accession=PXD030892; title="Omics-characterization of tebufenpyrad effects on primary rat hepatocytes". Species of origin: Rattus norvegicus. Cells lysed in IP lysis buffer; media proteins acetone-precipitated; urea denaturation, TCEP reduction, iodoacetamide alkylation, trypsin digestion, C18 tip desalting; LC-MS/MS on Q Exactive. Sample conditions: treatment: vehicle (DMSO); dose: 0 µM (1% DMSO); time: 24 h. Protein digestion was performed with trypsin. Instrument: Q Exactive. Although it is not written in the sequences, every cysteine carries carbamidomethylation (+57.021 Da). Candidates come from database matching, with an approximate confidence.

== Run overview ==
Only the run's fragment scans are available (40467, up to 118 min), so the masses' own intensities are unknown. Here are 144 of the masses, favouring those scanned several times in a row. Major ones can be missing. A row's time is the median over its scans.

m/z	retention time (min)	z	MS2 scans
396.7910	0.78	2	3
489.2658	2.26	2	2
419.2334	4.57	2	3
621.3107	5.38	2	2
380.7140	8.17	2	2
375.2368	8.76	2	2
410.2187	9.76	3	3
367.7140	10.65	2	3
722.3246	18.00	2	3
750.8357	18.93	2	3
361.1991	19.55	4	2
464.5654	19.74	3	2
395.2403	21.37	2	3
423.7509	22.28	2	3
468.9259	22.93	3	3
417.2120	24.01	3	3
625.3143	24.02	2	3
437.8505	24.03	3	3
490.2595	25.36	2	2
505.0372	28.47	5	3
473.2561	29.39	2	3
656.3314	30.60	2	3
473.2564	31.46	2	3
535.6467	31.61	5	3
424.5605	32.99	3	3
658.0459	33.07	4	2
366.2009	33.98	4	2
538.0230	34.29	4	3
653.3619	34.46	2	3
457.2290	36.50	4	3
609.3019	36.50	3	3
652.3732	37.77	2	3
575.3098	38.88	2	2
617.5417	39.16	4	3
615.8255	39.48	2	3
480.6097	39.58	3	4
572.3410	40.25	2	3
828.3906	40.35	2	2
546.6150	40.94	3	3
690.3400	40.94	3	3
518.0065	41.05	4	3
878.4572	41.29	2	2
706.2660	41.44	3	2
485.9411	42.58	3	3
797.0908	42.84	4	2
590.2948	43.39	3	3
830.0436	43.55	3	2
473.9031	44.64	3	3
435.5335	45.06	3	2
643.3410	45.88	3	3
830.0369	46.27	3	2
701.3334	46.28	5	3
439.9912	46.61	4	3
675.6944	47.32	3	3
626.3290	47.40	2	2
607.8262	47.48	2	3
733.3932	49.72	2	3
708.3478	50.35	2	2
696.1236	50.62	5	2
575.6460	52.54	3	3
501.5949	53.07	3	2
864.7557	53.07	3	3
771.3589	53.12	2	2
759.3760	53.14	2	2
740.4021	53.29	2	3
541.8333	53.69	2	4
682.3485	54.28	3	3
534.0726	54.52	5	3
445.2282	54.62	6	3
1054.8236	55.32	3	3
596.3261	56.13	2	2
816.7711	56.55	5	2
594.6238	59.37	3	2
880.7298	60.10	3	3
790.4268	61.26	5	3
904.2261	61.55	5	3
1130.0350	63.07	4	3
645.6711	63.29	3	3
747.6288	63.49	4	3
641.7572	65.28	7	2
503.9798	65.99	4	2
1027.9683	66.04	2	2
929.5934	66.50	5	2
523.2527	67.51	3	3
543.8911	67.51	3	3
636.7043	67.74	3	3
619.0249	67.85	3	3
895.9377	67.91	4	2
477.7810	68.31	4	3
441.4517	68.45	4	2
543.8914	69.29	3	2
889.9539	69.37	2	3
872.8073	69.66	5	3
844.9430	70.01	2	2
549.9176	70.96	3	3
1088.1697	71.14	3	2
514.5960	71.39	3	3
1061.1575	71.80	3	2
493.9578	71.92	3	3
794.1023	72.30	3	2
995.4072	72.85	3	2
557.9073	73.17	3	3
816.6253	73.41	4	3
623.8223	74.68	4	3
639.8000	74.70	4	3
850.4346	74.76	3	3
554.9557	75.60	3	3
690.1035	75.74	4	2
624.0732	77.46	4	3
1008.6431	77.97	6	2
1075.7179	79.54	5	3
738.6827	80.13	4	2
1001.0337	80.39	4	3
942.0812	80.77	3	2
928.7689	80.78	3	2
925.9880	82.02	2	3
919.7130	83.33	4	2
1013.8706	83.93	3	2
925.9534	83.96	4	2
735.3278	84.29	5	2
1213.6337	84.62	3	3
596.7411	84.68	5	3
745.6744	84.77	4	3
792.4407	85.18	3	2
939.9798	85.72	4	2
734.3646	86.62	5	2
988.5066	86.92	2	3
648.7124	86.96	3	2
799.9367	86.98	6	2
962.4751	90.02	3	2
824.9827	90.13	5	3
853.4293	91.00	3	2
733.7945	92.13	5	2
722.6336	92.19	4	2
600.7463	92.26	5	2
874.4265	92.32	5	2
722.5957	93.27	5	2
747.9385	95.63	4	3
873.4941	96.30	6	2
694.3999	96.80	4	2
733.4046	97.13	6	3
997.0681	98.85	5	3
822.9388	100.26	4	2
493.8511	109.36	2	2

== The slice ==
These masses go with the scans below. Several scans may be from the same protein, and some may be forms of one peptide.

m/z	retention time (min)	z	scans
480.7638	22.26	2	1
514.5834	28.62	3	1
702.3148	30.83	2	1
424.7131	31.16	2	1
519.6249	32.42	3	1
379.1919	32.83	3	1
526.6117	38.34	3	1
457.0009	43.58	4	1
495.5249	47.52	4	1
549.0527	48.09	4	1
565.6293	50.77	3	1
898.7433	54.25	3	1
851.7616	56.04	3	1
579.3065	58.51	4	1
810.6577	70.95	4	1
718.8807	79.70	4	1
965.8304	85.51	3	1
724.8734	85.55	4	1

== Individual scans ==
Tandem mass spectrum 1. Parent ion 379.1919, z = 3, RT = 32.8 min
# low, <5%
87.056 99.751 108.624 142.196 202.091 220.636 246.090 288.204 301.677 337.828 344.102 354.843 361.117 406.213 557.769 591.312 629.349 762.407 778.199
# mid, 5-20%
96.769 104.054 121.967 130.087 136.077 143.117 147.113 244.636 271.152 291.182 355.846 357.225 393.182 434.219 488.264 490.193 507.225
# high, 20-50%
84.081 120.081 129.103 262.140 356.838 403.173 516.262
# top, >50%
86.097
What each peak is:
- y(1), 147.11
- y(2), 262.14
- y(3), 393.18
- y(4), 507.23
- b(3), 403.17
- b(3)²⁺, 202.09
- b(4), 516.26
- b(5), 629.35
- y(1)-H2O, 129.10
- y(1)-NH3, 130.09
- y(4)-NH3, 490.19
- a(4), 488.26
- int NM, 246.09
- int NMD, 361.12
- imm(K-NH3), 84.08
- imm(L/I), 86.10
- imm(N), 87.06
- imm(M), 104.05
Best match: MRDILNMDK
P(correct): 0.99
Runners-up: none
Source protein: Carbamoyl-phosphate synthase [ammonia], mitochondrial (Cps1, P07756)

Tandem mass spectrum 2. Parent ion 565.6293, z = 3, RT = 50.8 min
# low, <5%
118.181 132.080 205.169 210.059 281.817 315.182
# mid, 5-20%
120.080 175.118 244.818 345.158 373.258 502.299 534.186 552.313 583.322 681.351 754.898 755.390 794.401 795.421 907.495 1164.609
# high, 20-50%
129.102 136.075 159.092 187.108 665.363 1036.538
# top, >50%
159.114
What each peak is:
- y(1), 175.12
- y(3), 373.26
- y(4), 502.30
- y(5), 665.36
- y(6), 794.40
- y(7), 907.50
- y(8), 1036.54
- y(9), 1164.61
- y(12)²⁺, 754.90
- b(2), 187.11
- y(13)-H2O²⁺, 795.42
- a(2), 159.11
- int WK, 315.18
- int TGW, 345.16
- imm(Y), 136.08
- imm(W), 159.09
Best match: SVTGWKEIEYEVVR
P(correct): 0.99
Runners-up: none
Source protein: Carbamoyl-phosphate synthase [ammonia], mitochondrial (Cps1, P07756)

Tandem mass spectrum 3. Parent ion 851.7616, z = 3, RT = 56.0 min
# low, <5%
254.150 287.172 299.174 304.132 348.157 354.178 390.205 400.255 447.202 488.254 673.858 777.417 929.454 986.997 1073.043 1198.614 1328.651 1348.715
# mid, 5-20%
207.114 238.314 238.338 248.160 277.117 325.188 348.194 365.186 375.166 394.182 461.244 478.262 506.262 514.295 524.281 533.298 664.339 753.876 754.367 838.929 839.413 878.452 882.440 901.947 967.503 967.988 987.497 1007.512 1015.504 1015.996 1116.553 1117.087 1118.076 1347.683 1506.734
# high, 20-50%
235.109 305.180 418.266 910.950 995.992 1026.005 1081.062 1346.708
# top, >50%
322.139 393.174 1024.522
What each peak is:
- y(2), 248.16
- y(3), 305.18
- y(4), 418.27
- y(5), 533.30
- y(6), 664.34
- y(7), 777.42
- y(8), 878.45
- y(9), 1007.51
- y(12), 1346.71
- y(12)²⁺, 673.86
- y(13), 1506.73
- y(13)²⁺, 753.88
- y(15)²⁺, 838.93
- y(16)²⁺, 882.44
- y(17)²⁺, 910.95
- y(18)²⁺, 967.50
- y(19)²⁺, 995.99
- y(20)²⁺, 1024.52
- y(21)²⁺, 1081.06
- y(22)²⁺, 1116.55
- b(3), 322.14
- b(4), 393.17
- b(5), 506.26
- y(3)-H2O, 287.17
- y(4)-H2O, 400.26
- y(17)-H2O²⁺, 901.95
- y(19)-H2O²⁺, 987.00
- y(19)-NH3²⁺, 987.50
- y(20)-H2O²⁺, 1015.50
- y(20)-NH3²⁺, 1016.00
- b(3)-H2O, 304.13
- b(4)-H2O, 375.17
- b(5)-H2O, 488.25
- a(4), 365.19
- int AY-CO, 207.11
- int AY, 235.11
- int ALGG, 299.17
- int YAL, 348.19
Best match: SAYALGGLGSGICPNKETLMDLGTK
P(correct): 0.99
Runners-up: none
Source protein: Carbamoyl-phosphate synthase [ammonia], mitochondrial (Cps1, P07756)

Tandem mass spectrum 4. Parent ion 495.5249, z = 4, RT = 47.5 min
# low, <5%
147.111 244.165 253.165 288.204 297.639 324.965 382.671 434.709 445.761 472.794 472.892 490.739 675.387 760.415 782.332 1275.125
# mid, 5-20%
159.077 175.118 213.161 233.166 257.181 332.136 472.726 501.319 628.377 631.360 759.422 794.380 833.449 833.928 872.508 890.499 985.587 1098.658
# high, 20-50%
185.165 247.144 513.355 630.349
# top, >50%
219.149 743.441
What each peak is:
- y(1), 147.11
- y(2), 244.17
- y(4), 513.36
- y(4)²⁺, 257.18
- y(5), 628.38
- y(6), 759.42
- y(7), 872.51
- y(8), 985.59
- y(9), 1098.66
- y(11)²⁺, 675.39
- y(15)²⁺, 833.45
- b(2), 213.16
- a(2), 185.17
Best match: IVTGGSDNHLILMDLRPK
P(correct): 0.99
Runners-up: none
Source protein: Serine hydroxymethyltransferase (Shmt1, Q6TXG7)

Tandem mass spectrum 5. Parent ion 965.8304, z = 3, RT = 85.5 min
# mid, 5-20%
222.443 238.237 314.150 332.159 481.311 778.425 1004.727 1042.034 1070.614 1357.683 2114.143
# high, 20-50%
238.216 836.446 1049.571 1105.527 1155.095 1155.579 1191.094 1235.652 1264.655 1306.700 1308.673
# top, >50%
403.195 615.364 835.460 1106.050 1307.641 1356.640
What each peak is:
- y(5), 615.36
- y(6), 778.43
- y(7), 835.46
- y(9), 1049.57
- y(11), 1235.65
- y(12), 1306.70
- y(20)²⁺, 1105.53
- y(21)²⁺, 1155.10
- y(24)²⁺, 1307.64
- int PSF-H2O, 314.15
- int PSF, 332.16
- int APSF, 403.20
Best match: IAPSFAVESMEDALKAADTIGYPVMIR
P(correct): 0.90
Runners-up: none
Source protein: Carbamoyl-phosphate synthase [ammonia], mitochondrial (Cps1, P07756)

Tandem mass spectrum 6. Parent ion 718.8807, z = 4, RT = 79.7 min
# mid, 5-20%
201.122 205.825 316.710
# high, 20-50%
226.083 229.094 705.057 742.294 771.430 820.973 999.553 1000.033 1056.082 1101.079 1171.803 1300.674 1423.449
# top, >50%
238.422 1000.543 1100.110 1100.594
What each peak is:
- y(10), 1300.67
- y(12)²⁺, 771.43
- y(13)²⁺, 820.97
- y(16)²⁺, 999.55
- y(17)²⁺, 1056.08
Best match: ALENNMSLDEIVKLTSIDKWFLYK at M+2
P(correct): 0.45
Runners-up: ALENN(deam)MSLDEIVKLTSIDKWFLYK at M+1 0.05; ALEN(deam)NMSLDEIVKLTSIDKWFLYK at M+1 0.05
The 1 Da shift has two readings: isotope or deamidation.
Source protein: Carbamoyl-phosphate synthase [ammonia], mitochondrial (Cps1, P07756), if the peptide is right

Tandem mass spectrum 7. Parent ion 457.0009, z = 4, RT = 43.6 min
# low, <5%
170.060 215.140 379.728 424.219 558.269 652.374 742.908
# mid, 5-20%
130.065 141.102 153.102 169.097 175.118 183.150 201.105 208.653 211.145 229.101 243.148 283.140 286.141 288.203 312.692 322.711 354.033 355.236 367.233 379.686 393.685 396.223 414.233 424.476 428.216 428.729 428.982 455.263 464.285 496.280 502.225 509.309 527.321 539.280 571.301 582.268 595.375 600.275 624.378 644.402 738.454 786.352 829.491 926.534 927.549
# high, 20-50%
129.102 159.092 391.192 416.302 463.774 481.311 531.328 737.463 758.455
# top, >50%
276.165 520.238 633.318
What each peak is:
- y(3), 416.30
- y(3)²⁺, 208.65
- y(4), 531.33
- y(5), 644.40
- y(5)²⁺, 322.71
- y(6), 758.46
- y(6)²⁺, 379.73
- y(7), 829.49
- y(8), 926.53
- y(8)²⁺, 463.77
- y(14)³⁺, 571.30
- y(14)⁴⁺, 428.73
- b(2), 211.15
- y(1)-H2O, 129.10
- y(8)-NH3²⁺, 455.26
- a(2), 183.15
- int PAN, 283.14
- int PANL, 396.22
- int NKEW, 558.27
- imm(W), 159.09
- y(14)⁴⁺+i, 428.98
Best match: LPMNKEWPANLDLRK
P(correct): 0.99
Runners-up: none
Source protein: Carbamoyl-phosphate synthase [ammonia], mitochondrial (Cps1, P07756)
Another precursor seems to contribute: IKIGDPLLEDTR/3 at m/z 457.26, with y(1) 175.12, y(2) 276.17, y(3) 391.19, y(4) 520.24, b(5) 527.32, b(6) 624.38, y(5) 633.32

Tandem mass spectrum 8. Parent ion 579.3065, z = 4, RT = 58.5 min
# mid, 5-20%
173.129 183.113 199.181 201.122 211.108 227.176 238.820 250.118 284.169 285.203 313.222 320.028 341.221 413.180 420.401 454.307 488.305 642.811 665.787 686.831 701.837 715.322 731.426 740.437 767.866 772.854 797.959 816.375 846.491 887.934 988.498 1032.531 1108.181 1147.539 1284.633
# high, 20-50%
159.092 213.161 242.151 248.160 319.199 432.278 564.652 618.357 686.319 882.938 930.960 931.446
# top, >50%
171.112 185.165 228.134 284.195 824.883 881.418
What each peak is:
- y(2), 248.16
- y(3), 319.20
- y(4), 432.28
- y(5), 618.36
- y(8), 1032.53
- y(9), 1147.54
- y(10), 1284.63
- y(10)²⁺, 642.81
- y(11)²⁺, 686.32
- y(12)²⁺, 767.87
- y(13)²⁺, 824.88
- y(14)²⁺, 881.42
- y(15)²⁺, 930.96
- b(2), 171.11
- b(3), 228.13
- b(4), 341.22
- b(5), 454.31
- y(13)-NH3²⁺, 816.38
- a(4), 313.22
- int LV-CO, 185.17
- int LL-CO, 199.18
- int LV, 213.16
- int LL, 227.18
- int AGL, 242.15
- int GLL, 284.20
- imm(W), 159.09
Best match: VAGLLVLNYSHDYNHWLATK
P(correct): 0.99
Runners-up: none
Source protein: Carbamoyl-phosphate synthase [ammonia], mitochondrial (Cps1, P07756)

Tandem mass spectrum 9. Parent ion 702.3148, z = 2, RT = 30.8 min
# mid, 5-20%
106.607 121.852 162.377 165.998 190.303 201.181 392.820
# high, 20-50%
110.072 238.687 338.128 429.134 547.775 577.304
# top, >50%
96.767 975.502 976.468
What each peak is:
- y(5), 577.30
- y(9), 975.50
- b(3), 429.13
- y(10)-H2O²⁺, 547.78
- imm(H), 110.07
Best match: MCHPSVDGFTPR
P(correct): 0.60
Runners-up: none
Source protein: Carbamoyl-phosphate synthase [ammonia], mitochondrial (Cps1, P07756), if the peptide is right

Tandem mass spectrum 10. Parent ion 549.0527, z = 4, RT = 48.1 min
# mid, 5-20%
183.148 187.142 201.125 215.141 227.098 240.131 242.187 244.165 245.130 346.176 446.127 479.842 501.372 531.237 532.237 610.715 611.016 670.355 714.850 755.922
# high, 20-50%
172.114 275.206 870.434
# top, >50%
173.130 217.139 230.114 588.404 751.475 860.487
What each peak is:
- y(2), 275.21
- y(4), 501.37
- y(5), 588.40
- y(6), 751.48
- b(2), 245.13
- b(3), 346.18
- a(2), 217.14
- int TQ, 230.11
- int LK, 242.19
Best match: MLTQPLKESDAEVYSIIKK
P(correct): 0.90
Runners-up: none
Source protein: Serine hydroxymethyltransferase (Shmt1, Q6TXG7)

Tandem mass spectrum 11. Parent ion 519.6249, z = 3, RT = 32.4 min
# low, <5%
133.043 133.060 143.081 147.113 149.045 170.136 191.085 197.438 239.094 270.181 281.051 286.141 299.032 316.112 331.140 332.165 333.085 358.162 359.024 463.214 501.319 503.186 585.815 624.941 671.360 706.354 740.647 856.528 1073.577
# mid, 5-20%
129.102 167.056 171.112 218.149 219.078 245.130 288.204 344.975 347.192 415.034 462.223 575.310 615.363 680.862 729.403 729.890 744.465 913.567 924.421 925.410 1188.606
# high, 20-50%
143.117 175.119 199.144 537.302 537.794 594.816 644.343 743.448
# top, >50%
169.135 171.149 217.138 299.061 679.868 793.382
What each peak is:
- y(1), 175.12
- y(2), 288.20
- y(4), 501.32
- y(5), 615.36
- y(6), 743.45
- y(7), 856.53
- y(8), 913.57
- y(9), 1073.58
- y(9)²⁺, 537.30
- y(10), 1188.61
- y(10)²⁺, 594.82
- y(11)²⁺, 644.34
- y(12)²⁺, 679.87
- y(13)²⁺, 729.40
- b(2), 199.14
- b(3), 270.18
- y(10)-H2O²⁺, 585.82
- y(12)-NH3²⁺, 671.36
- a(2), 171.15
- int VA-CO, 143.12
- int VA, 171.11
- int AVD, 286.14
- int DCG, 333.09
- imm(C(cam)), 133.04
Best match: VVAVDCGIKNNVIR
P(correct): 0.99
Runners-up: none
Source protein: Carbamoyl-phosphate synthase [ammonia], mitochondrial (Cps1, P07756)

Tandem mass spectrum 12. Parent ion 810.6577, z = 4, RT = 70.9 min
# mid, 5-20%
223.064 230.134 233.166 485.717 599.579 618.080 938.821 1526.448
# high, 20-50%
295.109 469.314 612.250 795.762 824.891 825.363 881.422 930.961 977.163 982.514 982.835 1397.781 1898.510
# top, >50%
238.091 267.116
What each peak is:
- y(13)²⁺, 824.89
- y(14)²⁺, 881.42
- y(15)²⁺, 930.96
- y(25)³⁺, 938.82
- b(2), 295.11
- a(2), 267.12
Best match: YMESDGIKVAGLLVLNYSHDYNHWLATK at M+2
P(correct): 0.60
Runners-up: none
Source protein: Carbamoyl-phosphate synthase [ammonia], mitochondrial (Cps1, P07756), if the peptide is right

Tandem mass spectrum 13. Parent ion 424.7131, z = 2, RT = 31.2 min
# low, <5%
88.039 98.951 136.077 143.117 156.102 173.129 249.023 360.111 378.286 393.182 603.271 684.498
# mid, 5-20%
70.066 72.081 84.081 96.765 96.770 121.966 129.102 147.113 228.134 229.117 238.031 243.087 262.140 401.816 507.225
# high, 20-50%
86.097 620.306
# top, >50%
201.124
Compared with scan 1, the neutral mass is about 287.14 Da lighter. The peaks in common include that scan's y(1), y(2), y(3) and y(4). Moved by the same mass: scan 1's b(4) to 229.12 (b(2) here).
What each peak is:
- y(1), 147.11
- y(2), 262.14
- y(3), 393.18
- y(4), 507.23
- y(5), 620.31
- b(2), 229.12
- y(1)-H2O, 129.10
- a(1), 88.04
- a(2), 201.12
- int LN, 228.13
- imm(K-NH3), 84.08
- imm(L/I), 86.10
Best match: DILNMDK
P(correct): 0.99
Runners-up: none
Source protein: Carbamoyl-phosphate synthase [ammonia], mitochondrial (Cps1, P07756)

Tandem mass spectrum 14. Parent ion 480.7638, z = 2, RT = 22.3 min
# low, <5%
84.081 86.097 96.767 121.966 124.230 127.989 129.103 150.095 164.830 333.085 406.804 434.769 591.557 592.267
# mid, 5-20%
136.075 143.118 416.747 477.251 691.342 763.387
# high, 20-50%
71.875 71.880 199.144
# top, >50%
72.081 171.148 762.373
What each peak is:
- y(4), 477.25
- y(5), 592.27
- y(6), 691.34
- y(7), 762.37
- b(2), 199.14
- y(1)-H2O, 129.10
- a(2), 171.15
- int DCG, 333.09
- imm(V), 72.08
- imm(K-NH3), 84.08
- imm(L/I), 86.10
Best match: VVAVDCGIK
P(correct): 0.99
Runners-up: none
Source protein: Carbamoyl-phosphate synthase [ammonia], mitochondrial (Cps1, P07756)

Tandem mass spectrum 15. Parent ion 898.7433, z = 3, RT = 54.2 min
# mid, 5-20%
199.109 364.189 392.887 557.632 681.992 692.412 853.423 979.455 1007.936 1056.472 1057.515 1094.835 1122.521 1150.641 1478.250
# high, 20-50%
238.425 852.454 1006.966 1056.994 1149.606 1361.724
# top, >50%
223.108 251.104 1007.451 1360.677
What each peak is:
- y(5), 692.41
- y(6), 852.45
- y(9), 1149.61
- y(17)²⁺, 1007.45
- y(18)²⁺, 1056.99
- y(19)²⁺, 1122.52
- b(2), 251.10
- b(3), 364.19
- a(2), 223.11
- int PT, 199.11
Best match: SYLSMVGSCCTSPN(deam)PTVCFLKER
P(correct): 0.75
Runners-up: SYLSMVGSCCTSPNPTVCFLKER at M+1 0.05
The 1 Da shift has two readings: isotope or deamidation.
Source protein: Vitamin D-binding protein (GC, Q3MHN5, Bos taurus), a common contaminant, if the peptide is right

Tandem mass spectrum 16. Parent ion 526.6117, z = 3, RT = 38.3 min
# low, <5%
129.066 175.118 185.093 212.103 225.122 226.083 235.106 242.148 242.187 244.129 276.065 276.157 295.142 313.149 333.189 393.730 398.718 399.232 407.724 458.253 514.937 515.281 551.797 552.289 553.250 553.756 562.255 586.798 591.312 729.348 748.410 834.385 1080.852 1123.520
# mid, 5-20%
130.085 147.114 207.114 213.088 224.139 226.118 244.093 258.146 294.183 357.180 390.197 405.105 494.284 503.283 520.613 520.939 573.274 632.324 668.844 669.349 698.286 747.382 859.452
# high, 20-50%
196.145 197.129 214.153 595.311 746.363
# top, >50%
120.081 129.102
What each peak is:
- y(1), 147.11
- y(2), 276.16
- y(3), 390.20
- y(4), 503.28
- y(5), 632.32
- y(6), 746.36
- y(7), 859.45
- y(8)²⁺, 494.28
- y(9)²⁺, 551.80
- y(10)²⁺, 595.31
- y(11)²⁺, 668.84
- b(2), 242.15
- y(1)-H2O, 129.10
- y(1)-NH3, 130.09
- y(2)-H2O, 258.15
- y(6)-NH3, 729.35
- y(10)-NH3²⁺, 586.80
- b(2)-H2O, 224.14
- b(2)-NH3, 225.12
- b(5)-H2O, 573.27
- b(7)-H2O²⁺, 407.72
- a(2), 214.15
- precursor-H2O³⁺, 520.61
- precursor-NH3³⁺, 520.94
- int NE-H2O, 226.08
- int KL, 242.19
- int NE, 244.09
- int DK, 244.13
- int LNE, 357.18
- imm(F), 120.08
- y(11)²⁺+i, 669.35
Best match: QLFSDKLNEINEK
P(correct): 0.99
Runners-up: none
Source protein: Carbamoyl-phosphate synthase [ammonia], mitochondrial (Cps1, P07756)

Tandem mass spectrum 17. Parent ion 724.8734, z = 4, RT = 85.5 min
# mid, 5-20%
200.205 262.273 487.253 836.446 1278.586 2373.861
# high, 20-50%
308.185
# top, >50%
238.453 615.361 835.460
What each peak is:
- y(5), 615.36
- y(5)²⁺, 308.19
- y(7), 835.46
Best match: IAPSFAVESMEDALKAADTIGYPVMIR at M+1
P(correct): 0.60
Runners-up: none
Source protein: Carbamoyl-phosphate synthase [ammonia], mitochondrial (Cps1, P07756), if the peptide is right

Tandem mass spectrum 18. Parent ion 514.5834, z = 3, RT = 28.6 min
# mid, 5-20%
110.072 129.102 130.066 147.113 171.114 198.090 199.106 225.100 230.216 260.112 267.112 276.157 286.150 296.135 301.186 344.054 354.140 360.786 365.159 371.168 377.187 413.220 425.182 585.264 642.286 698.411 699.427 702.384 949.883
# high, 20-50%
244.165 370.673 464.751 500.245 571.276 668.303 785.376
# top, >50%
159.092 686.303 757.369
What each peak is:
- y(1), 147.11
- y(2), 276.16
- y(3), 413.22
- y(4), 500.25
- y(5), 571.28
- y(5)²⁺, 286.15
- y(6), 757.37
- b(5), 585.26
- b(6), 686.30
- b(7), 785.38
- y(1)-H2O, 129.10
- y(2)-NH3²⁺, 130.07
- y(6)-NH3²⁺, 370.67
- b(6)-H2O, 668.30
- int SH, 225.10
- int ASH, 296.14
- int SHE, 354.14
- imm(H), 110.07
- imm(W), 159.09
Best match: (ac)-AERDATVWASHEK
P(correct): 0.99
Runners-up: none
Source protein: Serine hydroxymethyltransferase (Shmt1, Q6TXG7)

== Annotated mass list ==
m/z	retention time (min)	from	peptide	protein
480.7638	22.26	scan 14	VVAVDCGIK	Cps1
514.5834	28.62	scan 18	(ac)-AERDATVWASHEK	Shmt1
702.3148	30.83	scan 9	MCHPSVDGFTPR (uncertain)	Cps1, if the peptide is right
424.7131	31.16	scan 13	DILNMDK	Cps1
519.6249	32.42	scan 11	VVAVDCGIKNNVIR	Cps1
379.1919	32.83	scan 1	MRDILNMDK	Cps1
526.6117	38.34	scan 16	QLFSDKLNEINEK	Cps1
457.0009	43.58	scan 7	LPMNKEWPANLDLRK	Cps1
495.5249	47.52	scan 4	IVTGGSDNHLILMDLRPK	Shmt1
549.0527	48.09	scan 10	MLTQPLKESDAEVYSIIKK	Shmt1
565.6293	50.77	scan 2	SVTGWKEIEYEVVR	Cps1
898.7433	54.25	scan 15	SYLSMVGSCCTSPN(deam)PTVCFLKER (uncertain)	GC of Bos taurus, a contaminant, if the peptide is right
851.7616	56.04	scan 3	SAYALGGLGSGICPNKETLMDLGTK	Cps1
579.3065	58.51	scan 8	VAGLLVLNYSHDYNHWLATK	Cps1
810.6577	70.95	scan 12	YMESDGIKVAGLLVLNYSHDYNHWLATK at M+2 (uncertain)	Cps1, if the peptide is right
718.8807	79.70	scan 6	ALENNMSLDEIVKLTSIDKWFLYK at M+2 (only a guess)	Cps1, if the peptide is right
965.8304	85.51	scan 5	IAPSFAVESMEDALKAADTIGYPVMIR	Cps1
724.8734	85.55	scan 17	IAPSFAVESMEDALKAADTIGYPVMIR at M+1 (uncertain)	Cps1, if the peptide is right

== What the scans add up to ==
- Scans 1, 2, 3, 5, 7, 8, 11, 13, 14 and 16: 10 peptides of Carbamoyl-phosphate synthase [ammonia], mitochondrial (Cps1, P07756). These scans cover residues 128-147, 220-233, 548-612, 625-638, 827-841 and 881-889 of its 1500 residues. Scans 6, 9, 12 and 17 may belong here too.
- Scans 4, 10 and 18: 3 peptides of Serine hydroxymethyltransferase (Shmt1, Q6TXG7). These scans cover residues 205-236 and 546-563 of its 681 residues.